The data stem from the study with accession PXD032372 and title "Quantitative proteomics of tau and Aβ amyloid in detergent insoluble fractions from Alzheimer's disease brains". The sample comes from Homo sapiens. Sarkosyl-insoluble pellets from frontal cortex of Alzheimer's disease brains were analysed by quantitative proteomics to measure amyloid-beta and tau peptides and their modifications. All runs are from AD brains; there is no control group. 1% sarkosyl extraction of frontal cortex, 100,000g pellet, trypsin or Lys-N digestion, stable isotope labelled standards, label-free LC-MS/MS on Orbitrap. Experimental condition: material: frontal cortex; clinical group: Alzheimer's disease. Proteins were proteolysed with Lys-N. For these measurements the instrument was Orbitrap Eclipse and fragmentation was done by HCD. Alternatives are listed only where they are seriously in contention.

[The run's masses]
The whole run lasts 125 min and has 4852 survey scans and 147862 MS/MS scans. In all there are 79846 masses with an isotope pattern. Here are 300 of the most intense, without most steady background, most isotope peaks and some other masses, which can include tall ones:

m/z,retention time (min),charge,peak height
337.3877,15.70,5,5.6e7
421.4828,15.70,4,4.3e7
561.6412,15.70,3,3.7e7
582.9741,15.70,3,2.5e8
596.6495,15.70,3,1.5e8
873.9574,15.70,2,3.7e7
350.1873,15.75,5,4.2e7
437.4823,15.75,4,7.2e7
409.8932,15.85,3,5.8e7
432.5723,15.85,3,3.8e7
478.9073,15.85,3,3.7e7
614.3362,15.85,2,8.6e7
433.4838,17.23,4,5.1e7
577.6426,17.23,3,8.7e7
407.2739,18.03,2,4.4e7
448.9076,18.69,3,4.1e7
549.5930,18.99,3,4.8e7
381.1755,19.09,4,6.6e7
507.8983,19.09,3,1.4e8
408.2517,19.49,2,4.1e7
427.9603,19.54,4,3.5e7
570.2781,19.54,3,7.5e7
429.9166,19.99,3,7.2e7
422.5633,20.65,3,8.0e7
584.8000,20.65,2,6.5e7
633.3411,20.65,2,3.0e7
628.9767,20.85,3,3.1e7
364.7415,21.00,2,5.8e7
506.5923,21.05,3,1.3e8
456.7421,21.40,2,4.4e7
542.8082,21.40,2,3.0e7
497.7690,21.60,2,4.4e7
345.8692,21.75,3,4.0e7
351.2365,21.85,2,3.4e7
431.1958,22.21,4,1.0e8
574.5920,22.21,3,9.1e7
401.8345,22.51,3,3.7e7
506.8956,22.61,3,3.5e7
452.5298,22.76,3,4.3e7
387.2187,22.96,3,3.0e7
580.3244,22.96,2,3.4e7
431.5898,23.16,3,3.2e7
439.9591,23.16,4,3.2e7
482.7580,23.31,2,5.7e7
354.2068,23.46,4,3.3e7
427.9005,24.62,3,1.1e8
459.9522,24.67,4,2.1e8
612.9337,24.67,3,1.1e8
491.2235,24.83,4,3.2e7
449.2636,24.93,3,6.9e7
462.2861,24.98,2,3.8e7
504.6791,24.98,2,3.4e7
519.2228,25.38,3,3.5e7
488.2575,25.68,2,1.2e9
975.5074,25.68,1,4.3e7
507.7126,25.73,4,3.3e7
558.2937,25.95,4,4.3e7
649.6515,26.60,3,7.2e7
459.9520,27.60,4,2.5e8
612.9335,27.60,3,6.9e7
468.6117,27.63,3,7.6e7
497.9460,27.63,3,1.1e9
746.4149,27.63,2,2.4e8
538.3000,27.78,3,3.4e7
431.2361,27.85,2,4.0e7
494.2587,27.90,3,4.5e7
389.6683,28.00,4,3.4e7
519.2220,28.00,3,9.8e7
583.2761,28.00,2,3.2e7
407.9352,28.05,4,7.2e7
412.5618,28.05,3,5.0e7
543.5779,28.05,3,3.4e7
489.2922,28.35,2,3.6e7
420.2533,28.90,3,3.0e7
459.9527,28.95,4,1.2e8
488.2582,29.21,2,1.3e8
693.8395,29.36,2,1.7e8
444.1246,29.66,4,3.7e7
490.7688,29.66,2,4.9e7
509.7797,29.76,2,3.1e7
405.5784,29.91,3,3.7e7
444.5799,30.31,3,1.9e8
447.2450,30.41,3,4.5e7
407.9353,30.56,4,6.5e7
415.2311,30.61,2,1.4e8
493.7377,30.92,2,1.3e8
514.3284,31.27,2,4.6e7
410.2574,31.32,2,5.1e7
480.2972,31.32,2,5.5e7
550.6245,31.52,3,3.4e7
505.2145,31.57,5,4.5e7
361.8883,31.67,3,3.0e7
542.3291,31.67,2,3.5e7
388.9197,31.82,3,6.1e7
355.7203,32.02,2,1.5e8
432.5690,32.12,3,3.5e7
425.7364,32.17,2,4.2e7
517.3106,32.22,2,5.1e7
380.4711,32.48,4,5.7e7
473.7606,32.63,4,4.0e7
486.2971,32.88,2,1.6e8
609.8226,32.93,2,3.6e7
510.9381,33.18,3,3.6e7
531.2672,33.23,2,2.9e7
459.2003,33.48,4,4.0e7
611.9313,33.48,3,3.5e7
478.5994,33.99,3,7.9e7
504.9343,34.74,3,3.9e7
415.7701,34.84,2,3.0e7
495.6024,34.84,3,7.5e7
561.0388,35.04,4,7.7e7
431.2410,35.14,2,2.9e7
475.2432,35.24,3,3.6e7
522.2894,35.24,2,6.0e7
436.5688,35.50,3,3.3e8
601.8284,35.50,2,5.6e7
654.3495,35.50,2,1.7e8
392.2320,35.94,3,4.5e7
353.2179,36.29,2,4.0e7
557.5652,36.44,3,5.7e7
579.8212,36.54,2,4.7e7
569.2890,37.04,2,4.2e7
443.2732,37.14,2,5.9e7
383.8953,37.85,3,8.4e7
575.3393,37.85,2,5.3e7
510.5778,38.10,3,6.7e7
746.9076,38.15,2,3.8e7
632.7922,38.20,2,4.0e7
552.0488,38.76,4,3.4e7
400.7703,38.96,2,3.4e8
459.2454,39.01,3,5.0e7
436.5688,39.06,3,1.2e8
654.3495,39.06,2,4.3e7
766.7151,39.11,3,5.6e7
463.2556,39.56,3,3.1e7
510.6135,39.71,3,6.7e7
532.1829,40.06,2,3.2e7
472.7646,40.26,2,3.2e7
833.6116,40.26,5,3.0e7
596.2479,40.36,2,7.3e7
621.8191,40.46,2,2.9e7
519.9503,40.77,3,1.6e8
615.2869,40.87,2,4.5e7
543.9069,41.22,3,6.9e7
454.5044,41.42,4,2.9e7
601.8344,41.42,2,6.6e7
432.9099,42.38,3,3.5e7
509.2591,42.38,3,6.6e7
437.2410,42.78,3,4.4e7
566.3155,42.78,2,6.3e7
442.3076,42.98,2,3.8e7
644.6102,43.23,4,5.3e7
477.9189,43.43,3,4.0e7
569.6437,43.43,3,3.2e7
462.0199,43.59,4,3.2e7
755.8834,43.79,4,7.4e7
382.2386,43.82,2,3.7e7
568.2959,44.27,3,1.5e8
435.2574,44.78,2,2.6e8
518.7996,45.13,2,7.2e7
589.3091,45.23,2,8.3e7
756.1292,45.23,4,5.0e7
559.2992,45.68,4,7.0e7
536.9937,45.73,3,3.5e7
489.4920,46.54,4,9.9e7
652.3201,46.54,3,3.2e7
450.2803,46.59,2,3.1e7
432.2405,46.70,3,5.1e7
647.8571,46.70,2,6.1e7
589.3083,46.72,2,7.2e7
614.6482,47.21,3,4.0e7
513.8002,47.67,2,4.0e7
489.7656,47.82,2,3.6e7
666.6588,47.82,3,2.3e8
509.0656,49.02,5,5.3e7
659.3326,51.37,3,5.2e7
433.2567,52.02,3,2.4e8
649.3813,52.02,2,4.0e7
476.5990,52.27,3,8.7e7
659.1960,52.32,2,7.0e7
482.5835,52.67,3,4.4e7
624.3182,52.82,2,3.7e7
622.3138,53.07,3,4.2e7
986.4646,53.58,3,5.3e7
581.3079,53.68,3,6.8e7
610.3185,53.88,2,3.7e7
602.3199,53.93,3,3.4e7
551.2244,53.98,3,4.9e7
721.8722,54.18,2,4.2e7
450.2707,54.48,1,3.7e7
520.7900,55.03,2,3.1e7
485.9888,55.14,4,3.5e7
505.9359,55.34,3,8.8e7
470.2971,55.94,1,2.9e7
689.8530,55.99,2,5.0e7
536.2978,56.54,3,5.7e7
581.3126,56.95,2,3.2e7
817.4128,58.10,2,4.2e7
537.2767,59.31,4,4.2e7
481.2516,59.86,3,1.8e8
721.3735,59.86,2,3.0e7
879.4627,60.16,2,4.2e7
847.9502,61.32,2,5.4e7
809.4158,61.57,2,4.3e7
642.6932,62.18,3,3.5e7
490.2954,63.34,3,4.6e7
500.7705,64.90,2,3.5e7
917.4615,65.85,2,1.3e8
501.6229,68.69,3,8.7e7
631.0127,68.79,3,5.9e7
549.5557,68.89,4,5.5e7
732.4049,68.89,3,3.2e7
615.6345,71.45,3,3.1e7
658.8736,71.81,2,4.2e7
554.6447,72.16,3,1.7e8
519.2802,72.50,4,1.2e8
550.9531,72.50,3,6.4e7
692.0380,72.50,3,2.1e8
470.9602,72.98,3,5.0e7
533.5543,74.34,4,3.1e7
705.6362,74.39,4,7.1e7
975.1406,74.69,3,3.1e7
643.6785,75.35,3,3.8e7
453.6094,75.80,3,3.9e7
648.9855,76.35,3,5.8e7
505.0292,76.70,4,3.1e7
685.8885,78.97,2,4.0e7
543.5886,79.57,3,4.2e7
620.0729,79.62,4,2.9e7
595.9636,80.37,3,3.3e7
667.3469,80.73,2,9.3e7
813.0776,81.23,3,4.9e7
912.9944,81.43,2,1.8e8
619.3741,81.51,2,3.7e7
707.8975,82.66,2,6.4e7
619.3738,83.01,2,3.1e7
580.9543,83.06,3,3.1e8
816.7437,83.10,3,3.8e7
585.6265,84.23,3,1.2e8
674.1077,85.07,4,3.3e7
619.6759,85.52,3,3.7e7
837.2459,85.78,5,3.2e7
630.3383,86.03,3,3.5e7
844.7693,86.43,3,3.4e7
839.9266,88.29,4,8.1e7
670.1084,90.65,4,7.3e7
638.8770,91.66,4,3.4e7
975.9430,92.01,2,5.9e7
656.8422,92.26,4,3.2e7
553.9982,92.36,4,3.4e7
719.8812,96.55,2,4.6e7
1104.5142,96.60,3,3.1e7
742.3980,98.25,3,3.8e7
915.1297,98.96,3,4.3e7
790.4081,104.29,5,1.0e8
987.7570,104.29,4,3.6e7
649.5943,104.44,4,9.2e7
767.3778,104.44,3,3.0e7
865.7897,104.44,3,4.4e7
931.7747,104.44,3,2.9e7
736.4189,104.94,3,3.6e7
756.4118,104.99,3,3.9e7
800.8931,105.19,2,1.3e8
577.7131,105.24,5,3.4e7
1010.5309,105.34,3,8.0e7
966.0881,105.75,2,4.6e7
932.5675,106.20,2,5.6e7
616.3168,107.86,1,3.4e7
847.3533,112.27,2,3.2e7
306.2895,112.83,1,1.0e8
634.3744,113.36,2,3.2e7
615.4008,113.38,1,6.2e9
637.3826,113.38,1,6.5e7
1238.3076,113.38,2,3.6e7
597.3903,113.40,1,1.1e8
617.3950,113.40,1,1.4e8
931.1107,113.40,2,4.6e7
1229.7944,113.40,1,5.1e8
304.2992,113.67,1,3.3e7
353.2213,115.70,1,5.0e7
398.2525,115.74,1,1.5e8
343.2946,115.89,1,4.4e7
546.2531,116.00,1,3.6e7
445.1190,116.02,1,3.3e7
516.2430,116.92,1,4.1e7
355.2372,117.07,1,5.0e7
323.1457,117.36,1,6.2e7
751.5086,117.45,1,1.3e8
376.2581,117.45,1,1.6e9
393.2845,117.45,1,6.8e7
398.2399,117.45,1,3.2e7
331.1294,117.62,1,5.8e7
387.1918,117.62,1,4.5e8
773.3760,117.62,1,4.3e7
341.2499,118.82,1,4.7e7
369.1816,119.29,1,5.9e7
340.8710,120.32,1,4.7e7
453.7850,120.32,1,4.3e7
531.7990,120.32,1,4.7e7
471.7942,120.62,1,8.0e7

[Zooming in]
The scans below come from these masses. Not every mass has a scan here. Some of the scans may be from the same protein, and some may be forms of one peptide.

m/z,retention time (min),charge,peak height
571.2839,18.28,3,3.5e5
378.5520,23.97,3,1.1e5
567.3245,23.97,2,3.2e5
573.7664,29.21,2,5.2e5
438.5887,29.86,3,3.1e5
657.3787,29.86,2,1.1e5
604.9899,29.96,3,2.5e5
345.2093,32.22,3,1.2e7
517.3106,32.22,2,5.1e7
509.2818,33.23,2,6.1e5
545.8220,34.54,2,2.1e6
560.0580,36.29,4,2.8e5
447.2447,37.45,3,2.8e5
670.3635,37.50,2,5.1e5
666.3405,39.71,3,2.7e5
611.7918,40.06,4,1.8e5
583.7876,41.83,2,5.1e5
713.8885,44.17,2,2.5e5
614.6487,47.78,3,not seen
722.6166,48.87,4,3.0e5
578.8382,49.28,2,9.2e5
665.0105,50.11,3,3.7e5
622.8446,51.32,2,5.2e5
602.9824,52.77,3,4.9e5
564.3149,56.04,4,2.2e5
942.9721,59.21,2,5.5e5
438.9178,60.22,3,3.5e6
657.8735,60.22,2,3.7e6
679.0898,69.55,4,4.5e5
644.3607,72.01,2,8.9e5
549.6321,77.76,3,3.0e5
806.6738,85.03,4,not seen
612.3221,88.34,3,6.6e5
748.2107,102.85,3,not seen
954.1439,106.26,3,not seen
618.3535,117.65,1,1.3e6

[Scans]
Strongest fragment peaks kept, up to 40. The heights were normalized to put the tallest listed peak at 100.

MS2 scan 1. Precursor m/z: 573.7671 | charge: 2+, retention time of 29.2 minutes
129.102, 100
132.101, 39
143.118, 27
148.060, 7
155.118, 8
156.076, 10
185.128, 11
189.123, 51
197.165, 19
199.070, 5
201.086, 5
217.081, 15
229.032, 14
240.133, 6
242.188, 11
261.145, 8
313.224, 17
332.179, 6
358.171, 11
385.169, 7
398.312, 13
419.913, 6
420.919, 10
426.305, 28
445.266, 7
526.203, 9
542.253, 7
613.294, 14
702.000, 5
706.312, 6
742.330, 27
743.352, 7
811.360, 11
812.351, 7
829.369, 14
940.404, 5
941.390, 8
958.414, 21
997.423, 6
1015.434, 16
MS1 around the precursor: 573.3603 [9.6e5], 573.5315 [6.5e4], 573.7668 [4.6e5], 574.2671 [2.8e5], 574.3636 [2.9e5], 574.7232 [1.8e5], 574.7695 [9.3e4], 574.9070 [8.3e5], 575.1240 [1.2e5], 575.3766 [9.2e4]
Ions assigned:
132.10 y1 +L
189.12 y2 +G
358.17 b3 +KND
542.25 b5 +PS
613.29 b6 +A
742.33 b7 +E
829.37 b8 +S
958.41 b9 +E
1015.43 b10 +G
811.36 b8-H2O
812.35 b8-NH3
940.40 b9-H2O
941.39 b9-NH3
997.42 b10-H2O
385.17 int PSAE
Assignment: KNDPSAESEGL, probability 99%
Protein: Corrinoid adenosyltransferase MMAB (MMAB, Q96EY8)

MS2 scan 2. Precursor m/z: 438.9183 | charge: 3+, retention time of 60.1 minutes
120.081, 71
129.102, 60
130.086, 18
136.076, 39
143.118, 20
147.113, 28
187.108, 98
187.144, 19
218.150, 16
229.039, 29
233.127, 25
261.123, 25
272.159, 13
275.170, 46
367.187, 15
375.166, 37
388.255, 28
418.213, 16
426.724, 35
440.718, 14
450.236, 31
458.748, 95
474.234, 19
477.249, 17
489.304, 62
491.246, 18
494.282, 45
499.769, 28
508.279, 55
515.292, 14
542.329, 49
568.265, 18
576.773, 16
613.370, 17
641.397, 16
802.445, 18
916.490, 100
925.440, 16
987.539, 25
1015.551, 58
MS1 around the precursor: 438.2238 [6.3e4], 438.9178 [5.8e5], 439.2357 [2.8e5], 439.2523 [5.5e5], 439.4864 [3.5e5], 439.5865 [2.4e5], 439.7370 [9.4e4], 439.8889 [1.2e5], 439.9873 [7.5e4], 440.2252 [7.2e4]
Ions assigned:
187.11 y2 +AP
129.10 b2²⁺ +KK
542.33 b5 +GLD
802.45 b7 +PY
916.49 b8 +N
458.75 b8²⁺
1015.55 b9 +V
508.28 b9²⁺
450.24 b8-NH3²⁺
499.77 b9-NH3²⁺
233.13 int PY-CO
261.12 int PY
375.17 int PYN
474.23 int PYNV
136.08 imm Y
Assignment: KKGLDPYNVLAP, probability 99%
Protein: Cytochrome c oxidase subunit 5B, mitochondrial (COX5B, P10606)

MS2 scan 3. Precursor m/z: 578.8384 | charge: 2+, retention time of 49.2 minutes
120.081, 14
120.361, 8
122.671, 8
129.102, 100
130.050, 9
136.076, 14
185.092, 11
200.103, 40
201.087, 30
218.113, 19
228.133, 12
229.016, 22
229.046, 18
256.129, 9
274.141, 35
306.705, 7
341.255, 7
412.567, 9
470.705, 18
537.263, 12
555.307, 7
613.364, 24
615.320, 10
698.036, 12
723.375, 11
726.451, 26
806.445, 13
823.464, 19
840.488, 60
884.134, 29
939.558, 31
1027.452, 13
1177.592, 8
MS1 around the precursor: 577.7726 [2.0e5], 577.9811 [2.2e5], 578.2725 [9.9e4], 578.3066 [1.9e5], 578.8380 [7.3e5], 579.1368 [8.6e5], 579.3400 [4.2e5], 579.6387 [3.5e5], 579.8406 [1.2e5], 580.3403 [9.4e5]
Ions assigned:
218.11 y2 +QA
341.26 b3 +KVL
613.36 b6 +TGN
726.45 b7 +L
840.49 b8 +N
939.56 b9 +V
200.10 y2-H2O
201.09 y2-NH3
823.46 b8-NH3
Assignment: KVLTGNLNVQA, probability 99%
Protein: BTB/POZ domain-containing protein 8 (BTBD8, Q5XKL5)

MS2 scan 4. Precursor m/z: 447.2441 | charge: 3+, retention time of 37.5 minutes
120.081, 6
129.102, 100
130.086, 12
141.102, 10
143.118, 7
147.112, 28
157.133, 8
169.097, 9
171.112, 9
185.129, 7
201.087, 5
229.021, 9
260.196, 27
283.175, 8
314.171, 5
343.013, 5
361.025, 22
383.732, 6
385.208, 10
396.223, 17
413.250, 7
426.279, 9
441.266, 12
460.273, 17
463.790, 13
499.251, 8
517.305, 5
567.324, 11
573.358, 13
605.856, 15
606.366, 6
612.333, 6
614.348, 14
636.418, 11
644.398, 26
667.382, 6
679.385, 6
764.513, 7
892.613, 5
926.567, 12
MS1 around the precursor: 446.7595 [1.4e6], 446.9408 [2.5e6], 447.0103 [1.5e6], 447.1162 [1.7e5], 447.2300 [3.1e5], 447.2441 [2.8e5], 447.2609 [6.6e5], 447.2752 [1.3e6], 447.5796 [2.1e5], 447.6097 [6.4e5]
Ions assigned:
147.11 y1 +K
260.20 y2 +L
614.35 y5 +PEQ
499.25 b5
612.33 b6 +L
129.10 y1-H2O
130.09 y1-NH3
Assignment: KADPSLNPEQLK, probability 99%
Protein: Protein kinase C and casein kinase substrate in neurons protein 2 (PACSIN2, Q9UNF0)
Likely also present: KGLNPGKAIAEIK/3 at m/z 446.94, with b4 413.25, y4 460.27, b6 567.32, y5 573.36, y6 644.40, y9 926.57

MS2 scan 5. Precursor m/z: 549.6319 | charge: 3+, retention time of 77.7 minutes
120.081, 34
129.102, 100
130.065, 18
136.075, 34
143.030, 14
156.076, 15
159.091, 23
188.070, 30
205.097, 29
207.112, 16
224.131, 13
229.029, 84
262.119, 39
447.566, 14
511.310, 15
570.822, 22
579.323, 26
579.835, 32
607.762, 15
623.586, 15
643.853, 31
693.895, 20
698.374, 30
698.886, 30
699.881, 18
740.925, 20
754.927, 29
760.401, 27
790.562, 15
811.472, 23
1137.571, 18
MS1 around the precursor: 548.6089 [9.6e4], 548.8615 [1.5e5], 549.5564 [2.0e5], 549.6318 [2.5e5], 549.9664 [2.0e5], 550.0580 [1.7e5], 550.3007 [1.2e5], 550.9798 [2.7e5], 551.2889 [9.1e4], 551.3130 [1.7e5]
Ions assigned:
205.10 y1 +W
262.12 y2 +G
579.32 b10²⁺
643.85 b11²⁺ +E
570.82 b10-NH3²⁺
120.08 imm F
136.08 imm Y
159.09 imm W
Assignment: KFAYLGRLAHEVGW, probability 90%
Protein: Large ribosomal subunit protein uL13 (RPL13A, P40429)

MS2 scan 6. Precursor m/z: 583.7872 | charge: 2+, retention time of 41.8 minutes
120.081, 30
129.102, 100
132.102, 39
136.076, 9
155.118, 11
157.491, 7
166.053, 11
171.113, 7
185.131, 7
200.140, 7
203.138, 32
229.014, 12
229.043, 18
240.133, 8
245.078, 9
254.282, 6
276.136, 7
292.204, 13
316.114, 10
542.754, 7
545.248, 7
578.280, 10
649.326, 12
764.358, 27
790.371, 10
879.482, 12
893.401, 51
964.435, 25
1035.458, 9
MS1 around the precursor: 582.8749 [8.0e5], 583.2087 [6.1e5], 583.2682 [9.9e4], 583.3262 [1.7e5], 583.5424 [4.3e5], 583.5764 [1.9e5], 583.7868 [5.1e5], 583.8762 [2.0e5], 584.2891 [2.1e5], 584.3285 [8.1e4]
Ions assigned:
132.10 y1 +L
203.14 y2 +A
649.33 b6
764.36 b7 +D
893.40 b8 +E
964.44 b9 +A
1035.46 b10 +A
240.13 b2-NH3
245.08 int DE
276.14 int QF
316.11 int ADE
120.08 imm F
Assignment: KQFSSADEAAL, probability 99%
Protein: Methylcrotonoyl-CoA carboxylase beta chain, mitochondrial (MCCC2, Q9HCC0)

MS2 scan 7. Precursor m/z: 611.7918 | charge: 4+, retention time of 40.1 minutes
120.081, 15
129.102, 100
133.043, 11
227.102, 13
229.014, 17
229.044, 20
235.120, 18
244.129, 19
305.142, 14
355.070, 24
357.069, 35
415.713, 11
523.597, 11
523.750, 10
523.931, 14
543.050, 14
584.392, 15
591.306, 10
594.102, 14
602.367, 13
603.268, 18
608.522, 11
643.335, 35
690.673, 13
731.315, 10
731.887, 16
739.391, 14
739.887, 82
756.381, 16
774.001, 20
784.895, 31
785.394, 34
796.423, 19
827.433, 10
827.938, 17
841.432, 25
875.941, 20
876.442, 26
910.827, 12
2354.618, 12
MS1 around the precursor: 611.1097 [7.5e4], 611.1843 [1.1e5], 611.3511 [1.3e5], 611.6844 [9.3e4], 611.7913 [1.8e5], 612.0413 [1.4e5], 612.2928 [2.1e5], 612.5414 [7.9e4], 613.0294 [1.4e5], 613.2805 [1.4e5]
Ions assigned:
603.27 y5
643.34 b13²⁺
756.38 b15²⁺ +PE
784.90 b16²⁺ +G
523.60 b16³⁺
841.43 b17²⁺ +L
133.04 imm C(cam)
523.93 b16³⁺+i
785.39 b16²⁺+i
Assignment: KREGEGRGALSSGPEGLC[+57.0215]PEEQT, probability 60%
Protein: DCN1-like protein 3 (DCUN1D3, Q8IWE4), if the peptide is right

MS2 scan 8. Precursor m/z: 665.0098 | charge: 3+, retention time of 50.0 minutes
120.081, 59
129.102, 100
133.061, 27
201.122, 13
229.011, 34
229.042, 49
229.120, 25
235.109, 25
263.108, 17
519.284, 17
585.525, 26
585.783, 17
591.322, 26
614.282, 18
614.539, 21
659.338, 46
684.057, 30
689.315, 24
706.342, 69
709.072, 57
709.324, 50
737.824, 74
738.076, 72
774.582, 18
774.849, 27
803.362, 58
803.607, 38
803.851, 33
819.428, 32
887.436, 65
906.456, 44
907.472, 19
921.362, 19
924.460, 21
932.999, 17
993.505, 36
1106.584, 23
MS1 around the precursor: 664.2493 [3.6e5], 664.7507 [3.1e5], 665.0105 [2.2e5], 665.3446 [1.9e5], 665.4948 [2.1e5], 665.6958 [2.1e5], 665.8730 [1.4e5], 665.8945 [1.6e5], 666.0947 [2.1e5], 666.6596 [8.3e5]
Ions assigned:
133.06 y1 +N
591.32 y5
706.34 y6 +D
819.43 y7 +I
906.46 y8 +S
993.51 y9 +S
1106.58 y10 +L
659.34 b6
887.44 b8 +LD
689.32 y6-NH3
924.46 y17-NH3²⁺
Assignment: KNESTVLDLSSIDSSRKN, probability 90%
Protein: BTB/POZ domain-containing protein 8 (BTBD8, Q5XKL5)

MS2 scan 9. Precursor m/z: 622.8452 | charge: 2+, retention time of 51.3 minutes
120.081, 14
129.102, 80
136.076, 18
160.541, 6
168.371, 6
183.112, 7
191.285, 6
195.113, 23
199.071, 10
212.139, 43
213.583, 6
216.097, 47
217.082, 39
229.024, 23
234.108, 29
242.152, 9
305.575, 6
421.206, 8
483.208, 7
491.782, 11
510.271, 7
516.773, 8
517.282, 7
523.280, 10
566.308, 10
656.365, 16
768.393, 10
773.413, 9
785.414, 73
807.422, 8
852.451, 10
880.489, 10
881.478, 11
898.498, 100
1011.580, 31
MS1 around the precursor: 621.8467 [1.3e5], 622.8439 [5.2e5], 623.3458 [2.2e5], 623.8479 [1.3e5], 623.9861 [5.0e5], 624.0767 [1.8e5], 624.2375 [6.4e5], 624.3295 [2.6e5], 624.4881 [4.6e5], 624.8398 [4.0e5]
Ions assigned:
234.11 y2 +QS
656.37 b6
785.41 b7 +E
898.50 b8 +L
1011.58 b9 +I
216.10 y2-H2O
217.08 y2-NH3
183.11 b2-NH3
768.39 b7-NH3
880.49 b8-H2O
881.48 b8-NH3
242.15 int IQ
Assignment: KAQQSLELIQS, probability 90%
Protein: Kinectin (KTN1, Q86UP2)

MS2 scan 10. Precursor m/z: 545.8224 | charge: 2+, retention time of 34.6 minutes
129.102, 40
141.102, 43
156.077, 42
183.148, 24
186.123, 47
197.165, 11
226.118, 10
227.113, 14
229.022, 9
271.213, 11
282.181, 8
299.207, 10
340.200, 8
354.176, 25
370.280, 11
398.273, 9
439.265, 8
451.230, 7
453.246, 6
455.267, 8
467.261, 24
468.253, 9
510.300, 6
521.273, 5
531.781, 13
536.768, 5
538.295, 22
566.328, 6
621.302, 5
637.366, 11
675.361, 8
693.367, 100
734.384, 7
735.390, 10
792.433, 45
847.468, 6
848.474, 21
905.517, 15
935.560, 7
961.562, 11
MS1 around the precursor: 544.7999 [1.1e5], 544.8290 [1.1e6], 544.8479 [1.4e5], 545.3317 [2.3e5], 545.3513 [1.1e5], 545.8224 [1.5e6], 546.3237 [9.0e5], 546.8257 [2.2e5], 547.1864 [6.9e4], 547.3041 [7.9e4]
Ions assigned:
156.08 y1 +H
227.11 y2 +A
340.20 y3 +L
468.25 y4 +Q
693.37 y6 +PQ
792.43 y7 +V
905.52 y8 +L
186.12 b1 +[+57.0215]-K
299.21 b2 +L
398.27 b3 +V
935.56 b8
451.23 y4-NH3
226.12 y4-NH3²⁺
282.18 b2-NH3
271.21 a2
370.28 a3
354.18 int PQQ
453.25 int VPQQ
467.26 int PQQL
538.30 int PQQLA
Assignment: [+57.0215]-KLVPQQLAH, probability 80% or K[+57.0215]LVPQQLAH, probability 10%
The doubt is over which residue is modified.
Protein: Cytochrome c oxidase subunit 5B, mitochondrial (COX5B, P10606)

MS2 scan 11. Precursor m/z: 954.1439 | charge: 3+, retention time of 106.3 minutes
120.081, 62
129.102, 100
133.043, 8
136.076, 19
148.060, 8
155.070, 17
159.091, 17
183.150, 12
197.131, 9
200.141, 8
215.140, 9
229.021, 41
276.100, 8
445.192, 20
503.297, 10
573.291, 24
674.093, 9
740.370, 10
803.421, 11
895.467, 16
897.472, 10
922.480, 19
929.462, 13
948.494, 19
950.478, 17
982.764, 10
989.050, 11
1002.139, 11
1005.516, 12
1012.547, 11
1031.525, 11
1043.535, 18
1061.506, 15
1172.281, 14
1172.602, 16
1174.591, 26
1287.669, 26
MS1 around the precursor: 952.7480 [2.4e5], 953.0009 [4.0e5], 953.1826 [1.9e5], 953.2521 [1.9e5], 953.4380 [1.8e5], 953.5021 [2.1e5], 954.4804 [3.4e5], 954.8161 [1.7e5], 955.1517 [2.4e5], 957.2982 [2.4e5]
Ions assigned:
148.06 y1 +E
445.19 y4 +PAE
573.29 y5 +K
1043.54 y10
503.30 b4
1061.51 b8
1174.59 b9 +L
1287.67 b10 +L
120.08 b2-H2O²⁺
133.04 imm C(cam)
159.09 imm W
Assignment: KQFVQWDELLC[+57.0215]QLEAATQVKPAEE, probability 90%
Protein: Dynactin subunit 3 (DCTN3, O75935)

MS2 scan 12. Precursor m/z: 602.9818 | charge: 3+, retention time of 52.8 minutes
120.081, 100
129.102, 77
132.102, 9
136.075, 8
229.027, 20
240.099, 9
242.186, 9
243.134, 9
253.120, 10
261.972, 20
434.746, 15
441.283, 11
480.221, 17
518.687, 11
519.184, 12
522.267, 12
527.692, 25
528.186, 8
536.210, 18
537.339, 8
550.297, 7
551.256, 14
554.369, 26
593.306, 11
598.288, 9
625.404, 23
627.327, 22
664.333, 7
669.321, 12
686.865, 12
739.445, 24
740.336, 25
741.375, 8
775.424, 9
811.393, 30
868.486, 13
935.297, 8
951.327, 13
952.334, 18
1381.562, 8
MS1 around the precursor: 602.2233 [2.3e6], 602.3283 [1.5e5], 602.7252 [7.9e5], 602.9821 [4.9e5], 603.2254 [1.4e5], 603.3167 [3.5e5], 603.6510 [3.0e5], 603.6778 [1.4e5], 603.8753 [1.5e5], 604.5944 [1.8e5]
Ions assigned:
598.29 y5
669.32 y6 +A
811.39 y8 +AA
242.19 b2 +KL
441.28 b4 +QA
554.37 b5 +L
625.40 b6 +A
739.45 b7 +N
868.49 b8 +E
434.75 b8²⁺
243.13 y2-H2O
537.34 b5-NH3
Assignment: KLQALANEQAAAAHELE, probability 99%
Protein: Kinectin (KTN1, Q86UP2)

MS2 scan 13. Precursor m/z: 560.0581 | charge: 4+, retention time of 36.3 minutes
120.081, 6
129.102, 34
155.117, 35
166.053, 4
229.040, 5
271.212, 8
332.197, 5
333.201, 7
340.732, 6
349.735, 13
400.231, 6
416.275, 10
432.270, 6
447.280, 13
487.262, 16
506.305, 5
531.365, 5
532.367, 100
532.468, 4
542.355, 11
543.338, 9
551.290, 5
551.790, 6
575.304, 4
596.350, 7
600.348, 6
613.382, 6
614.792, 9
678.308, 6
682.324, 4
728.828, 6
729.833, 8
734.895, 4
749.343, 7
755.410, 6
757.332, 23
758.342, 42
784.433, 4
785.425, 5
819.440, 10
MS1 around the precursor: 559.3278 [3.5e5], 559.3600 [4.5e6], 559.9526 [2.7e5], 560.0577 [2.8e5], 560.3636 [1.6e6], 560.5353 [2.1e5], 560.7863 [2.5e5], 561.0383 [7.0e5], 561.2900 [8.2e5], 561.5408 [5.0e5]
Ions assigned:
400.23 y4
487.26 y5 +S
600.35 y6 +I
785.43 y8 +GQ
755.41 b14²⁺
819.44 b15²⁺ +Q
Assignment: KNLLN[+0.9840]GKGVRNQEGQISGARP, probability 70% or KN[+0.9840]LLNGKGVRNQEGQISGARP, probability 15%
The doubt is over which residue is modified.
Protein: BTB/POZ domain-containing protein 8 (BTBD8, Q5XKL5)

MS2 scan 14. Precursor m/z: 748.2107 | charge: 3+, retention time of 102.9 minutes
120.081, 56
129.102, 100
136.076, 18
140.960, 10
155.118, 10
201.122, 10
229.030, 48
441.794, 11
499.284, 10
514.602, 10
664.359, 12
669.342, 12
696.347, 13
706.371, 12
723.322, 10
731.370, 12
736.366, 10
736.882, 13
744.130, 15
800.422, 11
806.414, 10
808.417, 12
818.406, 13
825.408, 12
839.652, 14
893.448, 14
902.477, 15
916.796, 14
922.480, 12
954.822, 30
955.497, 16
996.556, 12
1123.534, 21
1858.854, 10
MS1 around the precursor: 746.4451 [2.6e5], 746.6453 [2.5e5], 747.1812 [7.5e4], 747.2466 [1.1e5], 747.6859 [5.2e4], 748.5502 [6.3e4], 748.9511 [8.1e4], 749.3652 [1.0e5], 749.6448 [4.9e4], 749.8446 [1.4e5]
Ions assigned: no assignments
Assignment: none found

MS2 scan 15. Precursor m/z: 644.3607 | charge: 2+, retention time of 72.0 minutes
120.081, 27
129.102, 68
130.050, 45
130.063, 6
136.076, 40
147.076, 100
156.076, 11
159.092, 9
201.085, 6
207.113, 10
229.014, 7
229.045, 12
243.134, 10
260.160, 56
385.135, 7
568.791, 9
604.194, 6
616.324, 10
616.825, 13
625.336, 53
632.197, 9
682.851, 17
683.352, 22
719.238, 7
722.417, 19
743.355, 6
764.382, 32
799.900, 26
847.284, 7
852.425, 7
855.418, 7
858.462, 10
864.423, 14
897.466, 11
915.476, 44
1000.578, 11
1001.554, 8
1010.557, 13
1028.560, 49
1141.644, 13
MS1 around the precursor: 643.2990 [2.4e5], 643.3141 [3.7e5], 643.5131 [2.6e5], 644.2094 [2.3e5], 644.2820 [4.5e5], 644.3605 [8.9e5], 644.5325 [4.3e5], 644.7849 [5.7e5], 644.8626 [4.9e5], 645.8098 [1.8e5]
Ions assigned:
147.08 y1 +Q
260.16 y2 +L
858.46 b8
915.48 b9 +G
1028.56 b10 +I
1141.64 b11 +L
130.05 y1-NH3
243.13 y2-NH3
897.47 b9-H2O
1010.56 b10-H2O
201.09 int AE
Assignment: KSVLAETEGILQ, probability 90%
Protein: Kinectin (KTN1, Q86UP2)

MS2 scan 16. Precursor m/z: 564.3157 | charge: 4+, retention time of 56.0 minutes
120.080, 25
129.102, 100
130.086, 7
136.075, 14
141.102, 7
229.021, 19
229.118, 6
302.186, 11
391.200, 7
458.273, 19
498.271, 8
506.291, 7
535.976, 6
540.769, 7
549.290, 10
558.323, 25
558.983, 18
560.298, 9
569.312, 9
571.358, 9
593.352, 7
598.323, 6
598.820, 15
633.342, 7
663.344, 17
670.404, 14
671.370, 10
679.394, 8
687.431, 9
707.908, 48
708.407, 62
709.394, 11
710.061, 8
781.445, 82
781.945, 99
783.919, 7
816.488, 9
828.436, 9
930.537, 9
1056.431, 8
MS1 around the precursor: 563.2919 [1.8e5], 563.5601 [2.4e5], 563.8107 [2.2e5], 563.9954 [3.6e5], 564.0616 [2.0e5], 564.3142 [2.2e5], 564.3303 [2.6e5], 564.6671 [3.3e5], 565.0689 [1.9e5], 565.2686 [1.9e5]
Ions assigned:
687.43 y6
816.49 y7 +E
679.39 y12²⁺
709.39 y18³⁺
549.29 b9²⁺
598.82 b10²⁺ +V
663.34 b11²⁺ +E
129.10 y1-H2O
130.09 y1-NH3
670.40 y6-NH3
391.20 b6-NH3²⁺
540.77 b9-NH3²⁺
Assignment: KERQQQVEAVELEAKEVLK, probability 90%
Protein: Kinectin (KTN1, Q86UP2)

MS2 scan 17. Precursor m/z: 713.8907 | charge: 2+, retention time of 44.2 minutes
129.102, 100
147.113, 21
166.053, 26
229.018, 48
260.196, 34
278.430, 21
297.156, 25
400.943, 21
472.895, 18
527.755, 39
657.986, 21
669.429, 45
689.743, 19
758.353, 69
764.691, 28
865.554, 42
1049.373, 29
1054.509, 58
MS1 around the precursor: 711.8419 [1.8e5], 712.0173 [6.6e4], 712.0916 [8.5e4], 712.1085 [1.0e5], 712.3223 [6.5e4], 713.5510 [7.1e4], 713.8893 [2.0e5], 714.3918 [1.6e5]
Ions assigned:
147.11 y1 +K
260.20 y2 +L
669.43 y6
865.55 y8 +PV
758.35 b7
1054.51 b10 +PQA
527.76 b10²⁺
129.10 y1-H2O
297.16 int PQA
Assignment: KGC[+57.0215]SEPVPQAILK, probability 90%
Protein: BTB/POZ domain-containing protein 8 (BTBD8, Q5XKL5)

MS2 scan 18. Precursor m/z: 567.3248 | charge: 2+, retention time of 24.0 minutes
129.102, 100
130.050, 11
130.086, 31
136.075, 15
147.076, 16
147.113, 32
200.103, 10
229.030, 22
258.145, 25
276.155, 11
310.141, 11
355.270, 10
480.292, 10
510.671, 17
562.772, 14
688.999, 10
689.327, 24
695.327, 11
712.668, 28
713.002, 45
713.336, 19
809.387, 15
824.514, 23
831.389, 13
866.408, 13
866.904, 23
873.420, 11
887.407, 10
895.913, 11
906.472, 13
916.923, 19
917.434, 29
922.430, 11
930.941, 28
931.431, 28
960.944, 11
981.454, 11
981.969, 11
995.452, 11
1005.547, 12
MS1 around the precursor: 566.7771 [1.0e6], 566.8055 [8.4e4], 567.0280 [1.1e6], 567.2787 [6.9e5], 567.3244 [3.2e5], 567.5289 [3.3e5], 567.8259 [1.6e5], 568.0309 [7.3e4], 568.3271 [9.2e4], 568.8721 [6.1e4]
Ions assigned:
147.08 y1 +Q
310.14 y2 +Y
906.47 y7
1005.55 y8 +V
824.51 b7
130.05 y1-NH3
136.08 imm Y
Assignment: KVVRNLNYQ, probability 90%
Protein: Methylcrotonoyl-CoA carboxylase beta chain, mitochondrial (MCCC2, Q9HCC0)

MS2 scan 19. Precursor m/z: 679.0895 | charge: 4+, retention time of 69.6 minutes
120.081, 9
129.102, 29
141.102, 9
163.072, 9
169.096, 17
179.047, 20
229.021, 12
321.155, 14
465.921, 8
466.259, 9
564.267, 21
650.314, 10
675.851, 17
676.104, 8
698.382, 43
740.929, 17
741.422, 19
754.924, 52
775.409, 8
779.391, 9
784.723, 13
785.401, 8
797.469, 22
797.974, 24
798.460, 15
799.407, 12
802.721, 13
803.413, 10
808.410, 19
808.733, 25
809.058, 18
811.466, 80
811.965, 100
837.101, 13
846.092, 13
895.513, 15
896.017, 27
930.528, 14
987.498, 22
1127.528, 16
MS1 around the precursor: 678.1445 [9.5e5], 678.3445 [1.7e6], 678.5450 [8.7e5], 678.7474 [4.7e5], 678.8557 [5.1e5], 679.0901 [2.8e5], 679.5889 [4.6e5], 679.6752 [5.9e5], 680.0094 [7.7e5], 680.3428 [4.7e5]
Ions assigned:
1127.53 y10
564.27 y10²⁺
650.31 y12²⁺ +AT
987.50 b8
785.40 b15-NH3²⁺
Assignment: KIQC[+57.0215]TLQDVGSALATPC[+57.0215]SSAREAHL, probability 60%
Protein: Corrinoid adenosyltransferase MMAB (MMAB, Q96EY8), if the peptide is right

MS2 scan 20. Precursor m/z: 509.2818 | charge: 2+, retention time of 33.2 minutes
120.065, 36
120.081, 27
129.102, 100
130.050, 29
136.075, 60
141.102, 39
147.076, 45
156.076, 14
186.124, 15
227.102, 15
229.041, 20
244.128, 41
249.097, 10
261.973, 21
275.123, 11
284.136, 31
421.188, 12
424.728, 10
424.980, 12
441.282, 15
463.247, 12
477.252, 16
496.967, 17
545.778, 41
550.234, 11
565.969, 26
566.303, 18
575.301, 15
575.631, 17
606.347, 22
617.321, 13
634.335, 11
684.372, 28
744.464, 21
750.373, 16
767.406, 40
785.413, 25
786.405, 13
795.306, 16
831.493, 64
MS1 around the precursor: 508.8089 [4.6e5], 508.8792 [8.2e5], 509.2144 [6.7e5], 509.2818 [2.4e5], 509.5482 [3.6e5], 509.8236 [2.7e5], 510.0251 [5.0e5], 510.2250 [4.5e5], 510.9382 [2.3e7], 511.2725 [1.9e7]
Ions assigned:
120.07 y1 +T
463.25 y4 +ETL
441.28 b4
684.37 b6 +NE
785.41 b7 +T
767.41 b7-H2O
Assignment: KAQLNETLT, probability 99%
Protein: Kinectin (KTN1, Q86UP2)

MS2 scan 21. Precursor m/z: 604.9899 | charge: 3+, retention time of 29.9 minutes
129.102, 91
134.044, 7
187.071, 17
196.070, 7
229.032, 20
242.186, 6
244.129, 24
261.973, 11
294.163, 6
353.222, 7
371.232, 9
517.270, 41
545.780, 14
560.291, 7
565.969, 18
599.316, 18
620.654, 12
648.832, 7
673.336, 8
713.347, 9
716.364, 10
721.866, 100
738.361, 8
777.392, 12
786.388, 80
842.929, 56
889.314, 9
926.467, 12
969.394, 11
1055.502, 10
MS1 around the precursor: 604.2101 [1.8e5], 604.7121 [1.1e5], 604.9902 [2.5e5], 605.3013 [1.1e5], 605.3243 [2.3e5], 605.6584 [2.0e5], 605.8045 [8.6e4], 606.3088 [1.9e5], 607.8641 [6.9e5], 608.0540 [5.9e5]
Ions assigned:
517.27 y5
673.34 y13²⁺
721.87 y14²⁺ +P
786.39 y15²⁺ +E
842.93 y16²⁺ +L
242.19 b2 +KL
713.35 y14-NH3²⁺
599.32 p-NH3³⁺
Assignment: KLEPSQRAASLDTRGSP, probability 90%
Protein: Voltage-dependent calcium channel beta subunit-associated regulatory protein (CBARP, Q8N350)

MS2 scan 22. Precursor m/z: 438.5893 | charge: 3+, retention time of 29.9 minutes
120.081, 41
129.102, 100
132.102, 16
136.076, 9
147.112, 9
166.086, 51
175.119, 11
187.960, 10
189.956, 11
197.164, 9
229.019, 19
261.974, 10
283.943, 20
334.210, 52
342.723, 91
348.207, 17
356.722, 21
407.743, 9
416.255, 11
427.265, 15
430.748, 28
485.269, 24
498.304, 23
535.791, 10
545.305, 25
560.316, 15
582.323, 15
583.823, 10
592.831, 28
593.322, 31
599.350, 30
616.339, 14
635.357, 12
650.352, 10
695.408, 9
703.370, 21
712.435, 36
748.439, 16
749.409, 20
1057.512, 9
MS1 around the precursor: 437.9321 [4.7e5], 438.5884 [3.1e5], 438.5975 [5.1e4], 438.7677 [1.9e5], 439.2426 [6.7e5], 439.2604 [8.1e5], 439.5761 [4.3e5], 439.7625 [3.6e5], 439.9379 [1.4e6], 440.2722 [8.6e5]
Ions assigned:
147.11 y1 +K
545.31 y5
616.34 y6 +A
703.37 y7 +S
593.32 y12²⁺
427.27 b4
498.30 b5 +A
129.10 y1-H2O
Assignment: KANIALSAGNVQK, probability 99%
Protein: a variant or close relative of BTB/POZ domain-containing protein 8 (BTBD8, Q5XKL5)

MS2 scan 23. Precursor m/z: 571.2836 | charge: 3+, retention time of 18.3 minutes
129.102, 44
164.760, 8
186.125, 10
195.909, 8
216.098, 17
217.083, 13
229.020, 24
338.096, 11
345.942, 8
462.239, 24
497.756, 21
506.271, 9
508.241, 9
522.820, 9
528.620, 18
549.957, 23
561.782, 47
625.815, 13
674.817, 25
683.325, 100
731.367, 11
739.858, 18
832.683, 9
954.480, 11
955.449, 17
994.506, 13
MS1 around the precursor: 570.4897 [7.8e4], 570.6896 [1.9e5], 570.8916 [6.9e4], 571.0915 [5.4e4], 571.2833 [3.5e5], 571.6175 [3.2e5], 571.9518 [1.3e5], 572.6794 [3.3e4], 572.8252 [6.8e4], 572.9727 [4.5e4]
Ions assigned:
462.24 b8²⁺
994.51 b9 +A
497.76 b9²⁺
561.78 b10²⁺ +Q
625.82 b11²⁺ +Q
683.33 b12²⁺ +D
739.86 b13²⁺ +L
216.10 y2-H2O
217.08 y2-NH3
674.82 b12-NH3²⁺
731.37 b13-NH3²⁺
Assignment: KRTAEHEAAQQDLQS, probability 90%
Protein: Kinectin (KTN1, Q86UP2)

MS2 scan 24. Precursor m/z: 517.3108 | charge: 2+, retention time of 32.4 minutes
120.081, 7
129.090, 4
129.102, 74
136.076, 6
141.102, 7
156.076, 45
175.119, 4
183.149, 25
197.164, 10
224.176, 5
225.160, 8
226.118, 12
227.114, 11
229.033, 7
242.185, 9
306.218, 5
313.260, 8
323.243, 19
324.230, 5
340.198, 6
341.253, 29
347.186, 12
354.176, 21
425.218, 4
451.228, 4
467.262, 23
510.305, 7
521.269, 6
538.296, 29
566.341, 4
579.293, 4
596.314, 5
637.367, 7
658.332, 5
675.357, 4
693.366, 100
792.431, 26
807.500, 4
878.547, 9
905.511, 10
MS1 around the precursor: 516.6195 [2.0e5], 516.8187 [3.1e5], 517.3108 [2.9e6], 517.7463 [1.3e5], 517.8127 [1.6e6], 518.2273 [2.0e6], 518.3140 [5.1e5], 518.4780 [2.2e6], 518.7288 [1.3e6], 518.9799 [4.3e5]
Ions assigned:
156.08 y1 +H
227.11 y2 +A
340.20 y3 +L
596.31 y5 +QQ
693.37 y6 +P
347.19 y6²⁺
792.43 y7 +V
905.51 y8 +L
242.19 b2 +KL
341.25 b3 +V
807.50 b7
878.55 b8 +A
451.23 y4-NH3
226.12 y4-NH3²⁺
579.29 y5-NH3
224.18 b2-H2O
225.16 b2-NH3
323.24 b3-H2O
324.23 b3-NH3
313.26 a3
354.18 int PQQ
467.26 int PQQL
538.30 int PQQLA
Assignment: KLVPQQLAH, probability 99%
Protein: Cytochrome c oxidase subunit 5B, mitochondrial (COX5B, P10606)

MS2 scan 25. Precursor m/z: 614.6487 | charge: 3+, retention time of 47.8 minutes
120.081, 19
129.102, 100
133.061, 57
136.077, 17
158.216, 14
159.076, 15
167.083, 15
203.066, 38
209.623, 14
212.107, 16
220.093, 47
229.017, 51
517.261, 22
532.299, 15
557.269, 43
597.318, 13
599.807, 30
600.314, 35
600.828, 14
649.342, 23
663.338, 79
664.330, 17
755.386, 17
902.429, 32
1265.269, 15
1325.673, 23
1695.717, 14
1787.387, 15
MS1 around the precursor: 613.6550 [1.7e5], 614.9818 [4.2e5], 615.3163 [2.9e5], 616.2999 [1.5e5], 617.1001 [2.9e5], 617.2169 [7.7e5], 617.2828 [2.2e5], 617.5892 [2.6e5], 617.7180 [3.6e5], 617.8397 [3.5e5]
Ions assigned:
133.06 y1 +N
220.09 y2 +S
517.26 y5 +PSI
902.43 b9
557.27 b11²⁺ +PN
1325.67 b13 +LV
663.34 b13²⁺
755.39 b15²⁺ +PS
203.07 y2-NH3
159.08 int AS
Assignment: KGASGTREDPNLVPSISN, probability 90%
Protein: Cytochrome c oxidase subunit 5B, mitochondrial (COX5B, P10606)

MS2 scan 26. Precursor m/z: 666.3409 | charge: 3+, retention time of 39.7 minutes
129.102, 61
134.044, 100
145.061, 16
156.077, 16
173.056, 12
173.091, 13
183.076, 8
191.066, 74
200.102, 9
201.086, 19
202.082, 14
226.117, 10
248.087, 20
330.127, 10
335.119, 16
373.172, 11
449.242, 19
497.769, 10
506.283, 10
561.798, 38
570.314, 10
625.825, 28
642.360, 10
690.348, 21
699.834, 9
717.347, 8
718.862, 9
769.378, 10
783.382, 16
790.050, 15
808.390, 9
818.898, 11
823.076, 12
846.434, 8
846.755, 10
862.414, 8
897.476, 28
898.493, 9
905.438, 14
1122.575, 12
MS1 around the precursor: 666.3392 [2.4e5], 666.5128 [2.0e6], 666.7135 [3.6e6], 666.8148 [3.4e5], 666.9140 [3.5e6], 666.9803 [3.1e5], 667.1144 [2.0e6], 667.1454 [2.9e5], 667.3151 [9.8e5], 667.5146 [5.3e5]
Ions assigned:
808.39 y7
905.44 y8 +P
Assignment: KAPAQTPAEPTPGYEVGQR, probability 60%
Protein: Tuberin (TSC2, P49815), if the peptide is right
Likely also present: KEDLRPSAPQQEGEASKEKEEVAEEAQSGGD/5 at m/z 666.51, with y1 134.04, y2 191.07, y3 248.09, y4 335.12, b3 373.17, b5 642.36, b8 897.48

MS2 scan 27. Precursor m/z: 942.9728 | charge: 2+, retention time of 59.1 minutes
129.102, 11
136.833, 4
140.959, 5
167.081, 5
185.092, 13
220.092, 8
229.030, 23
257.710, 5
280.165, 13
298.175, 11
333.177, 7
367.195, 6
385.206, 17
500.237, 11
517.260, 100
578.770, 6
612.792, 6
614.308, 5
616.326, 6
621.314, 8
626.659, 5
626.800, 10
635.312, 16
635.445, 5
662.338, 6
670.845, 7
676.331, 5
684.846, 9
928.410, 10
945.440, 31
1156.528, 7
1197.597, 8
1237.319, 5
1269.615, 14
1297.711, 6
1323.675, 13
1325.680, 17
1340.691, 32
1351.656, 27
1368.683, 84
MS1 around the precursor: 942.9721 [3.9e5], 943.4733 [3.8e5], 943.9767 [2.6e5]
Ions assigned: no assignments
Assignment: not identified

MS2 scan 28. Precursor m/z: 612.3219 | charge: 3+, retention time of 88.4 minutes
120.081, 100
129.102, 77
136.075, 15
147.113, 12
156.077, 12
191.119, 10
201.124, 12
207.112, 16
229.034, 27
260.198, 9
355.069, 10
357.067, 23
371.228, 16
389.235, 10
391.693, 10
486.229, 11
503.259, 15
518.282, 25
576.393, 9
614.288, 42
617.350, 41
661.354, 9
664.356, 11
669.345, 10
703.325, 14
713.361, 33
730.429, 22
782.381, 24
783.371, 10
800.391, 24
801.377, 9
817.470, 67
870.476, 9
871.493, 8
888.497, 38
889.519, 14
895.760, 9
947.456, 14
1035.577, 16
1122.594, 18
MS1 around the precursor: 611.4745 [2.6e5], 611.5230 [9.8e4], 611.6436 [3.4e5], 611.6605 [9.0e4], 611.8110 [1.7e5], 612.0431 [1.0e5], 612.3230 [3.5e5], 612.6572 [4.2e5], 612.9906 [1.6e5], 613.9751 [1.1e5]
Ions assigned:
147.11 y1 +K
260.20 y2 +L
389.24 y3 +E
518.28 y4 +E
617.35 y5 +V
730.43 y6 +L
817.47 y7 +S
888.50 y8 +A
1035.58 y9 +F
1122.59 y10 +S
486.23 b4
614.29 b5 +Q
713.36 b6 +V
800.39 b7 +S
947.46 b8 +F
129.10 y1-H2O
371.23 y3-H2O
870.48 y8-H2O
871.49 y8-NH3
120.08 b2-H2O²⁺
782.38 b7-H2O
783.37 b7-NH3
391.69 b7-H2O²⁺
201.12 int SL
Assignment: KQNDQVSFASLVEELK, probability 99%
Protein: Kinectin (KTN1, Q86UP2)

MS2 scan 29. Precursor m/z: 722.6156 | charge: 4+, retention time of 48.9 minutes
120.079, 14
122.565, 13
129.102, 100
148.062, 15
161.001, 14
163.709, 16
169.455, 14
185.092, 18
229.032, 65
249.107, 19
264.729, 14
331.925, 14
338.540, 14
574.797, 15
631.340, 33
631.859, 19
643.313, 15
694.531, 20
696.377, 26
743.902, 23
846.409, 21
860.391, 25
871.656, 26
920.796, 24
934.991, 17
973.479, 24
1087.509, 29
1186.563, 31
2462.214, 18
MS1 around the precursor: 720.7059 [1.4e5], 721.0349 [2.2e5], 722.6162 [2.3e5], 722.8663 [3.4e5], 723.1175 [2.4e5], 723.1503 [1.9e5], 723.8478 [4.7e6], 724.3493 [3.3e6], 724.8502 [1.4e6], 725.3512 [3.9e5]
Ions assigned:
148.06 y1 +E
249.11 y2 +T
574.80 b10²⁺
631.34 b11²⁺ +L
743.90 b13²⁺ +PQ
934.99 b17²⁺
120.08 imm F
Assignment: KSLDSFRSQVLPQEGPVKESHSTTTE, probability 60%
Protein: BTB/POZ domain-containing protein 8 (BTBD8, Q5XKL5), if the peptide is right

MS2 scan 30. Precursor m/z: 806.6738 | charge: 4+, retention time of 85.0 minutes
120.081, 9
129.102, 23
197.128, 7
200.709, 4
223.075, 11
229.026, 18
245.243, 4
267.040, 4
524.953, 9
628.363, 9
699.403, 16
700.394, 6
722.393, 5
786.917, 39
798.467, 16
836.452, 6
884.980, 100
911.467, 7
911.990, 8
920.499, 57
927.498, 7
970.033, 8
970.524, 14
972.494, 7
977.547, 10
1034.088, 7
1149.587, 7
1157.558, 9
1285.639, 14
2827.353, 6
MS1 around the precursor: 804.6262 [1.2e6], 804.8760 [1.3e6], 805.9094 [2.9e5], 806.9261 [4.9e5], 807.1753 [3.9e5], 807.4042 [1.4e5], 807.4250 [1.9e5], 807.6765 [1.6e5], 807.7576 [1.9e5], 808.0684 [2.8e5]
Ions assigned:
1149.59 y10
786.92 y14²⁺
524.95 y14³⁺
836.45 y15²⁺ +V
884.98 y16²⁺ +P
920.50 y17²⁺ +A
970.03 y18²⁺ +V
628.36 b6
699.40 b7 +A
798.47 b8 +V
927.50 b9 +E
1157.56 b11 +DD
1285.64 b12 +Q
911.99 y17-NH3²⁺
197.13 int PV
Assignment: KLSDALAVEDDQVAPVPLNVVETSSSVRER, probability 90%
Protein: Kinectin (KTN1, Q86UP2)

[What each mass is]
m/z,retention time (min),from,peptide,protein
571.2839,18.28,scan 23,KRTAEHEAAQQDLQS,KTN1
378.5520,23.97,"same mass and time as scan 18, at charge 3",KVVRNLNYQ,MCCC2
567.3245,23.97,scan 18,KVVRNLNYQ,MCCC2
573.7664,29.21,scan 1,KNDPSAESEGL,MMAB
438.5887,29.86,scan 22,KANIALSAGNVQK,a variant or close relative of BTBD8
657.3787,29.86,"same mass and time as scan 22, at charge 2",KANIALSAGNVQK,a variant or close relative of BTBD8
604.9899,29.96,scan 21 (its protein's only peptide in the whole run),KLEPSQRAASLDTRGSP,CBARP (rests on one peptide)
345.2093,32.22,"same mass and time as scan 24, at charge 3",KLVPQQLAH,COX5B
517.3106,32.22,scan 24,KLVPQQLAH,COX5B
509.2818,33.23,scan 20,KAQLNETLT,KTN1
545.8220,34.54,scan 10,[+57.0215]-KLVPQQLAH (site uncertain),COX5B
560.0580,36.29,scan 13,KNLLN[+0.9840]GKGVRNQEGQISGARP (site uncertain),BTBD8
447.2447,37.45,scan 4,KADPSLNPEQLK,PACSIN2
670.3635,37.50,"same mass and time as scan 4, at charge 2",KADPSLNPEQLK,PACSIN2
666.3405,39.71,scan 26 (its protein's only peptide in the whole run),KAPAQTPAEPTPGYEVGQR (uncertain),"TSC2, if the peptide is right (rests on one peptide)"
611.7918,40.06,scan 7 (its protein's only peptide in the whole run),KREGEGRGALSSGPEGLC[+57.0215]PEEQT (uncertain),"DCUN1D3, if the peptide is right (rests on one peptide)"
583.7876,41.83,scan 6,KQFSSADEAAL,MCCC2
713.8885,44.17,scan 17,KGC[+57.0215]SEPVPQAILK,BTBD8
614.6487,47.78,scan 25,KGASGTREDPNLVPSISN,COX5B
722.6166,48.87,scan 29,KSLDSFRSQVLPQEGPVKESHSTTTE (uncertain),"BTBD8, if the peptide is right"
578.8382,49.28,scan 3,KVLTGNLNVQA,BTBD8
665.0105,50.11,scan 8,KNESTVLDLSSIDSSRKN,BTBD8
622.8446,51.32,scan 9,KAQQSLELIQS,KTN1
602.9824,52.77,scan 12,KLQALANEQAAAAHELE,KTN1
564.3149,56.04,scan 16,KERQQQVEAVELEAKEVLK,KTN1
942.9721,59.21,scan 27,no label,-
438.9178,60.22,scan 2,KKGLDPYNVLAP,COX5B
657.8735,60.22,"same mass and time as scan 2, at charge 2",KKGLDPYNVLAP,COX5B
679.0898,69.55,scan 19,KIQC[+57.0215]TLQDVGSALATPC[+57.0215]SSAREAHL (uncertain),"MMAB, if the peptide is right"
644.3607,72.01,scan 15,KSVLAETEGILQ,KTN1
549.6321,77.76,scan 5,KFAYLGRLAHEVGW,RPL13A
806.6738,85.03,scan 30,KLSDALAVEDDQVAPVPLNVVETSSSVRER,KTN1
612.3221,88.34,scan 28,KQNDQVSFASLVEELK,KTN1
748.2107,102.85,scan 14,no label,-
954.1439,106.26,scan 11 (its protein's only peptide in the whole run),KQFVQWDELLC[+57.0215]QLEAATQVKPAEE,DCTN3 (rests on one peptide)
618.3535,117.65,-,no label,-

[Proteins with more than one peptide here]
- Scans 2, 10, 24 and 25: 3 peptides of Cytochrome c oxidase subunit 5B, mitochondrial (COX5B, P10606). These scans cover residues 56-85 and 121-129 of its 129 residues.
- Scans 3, 8, 13, 17 and 22: 5 peptides of BTB/POZ domain-containing protein 8 (BTBD8, Q5XKL5) or of its close relatives. Scan 29 may belong here too.
- Scans 6 and 18: 2 peptides of Methylcrotonoyl-CoA carboxylase beta chain, mitochondrial (MCCC2, Q9HCC0). These scans cover residues 289-297 and 495-505 of its 563 residues.
- Scans 9, 12, 15, 16, 20, 23, 28 and 30: 8 peptides of Kinectin (KTN1, Q86UP2). These scans cover residues 85-114, 506-520, 653-669, 785-800, 1059-1077, 1140-1151, 1259-1267 and 1285-1295 of its 1357 residues.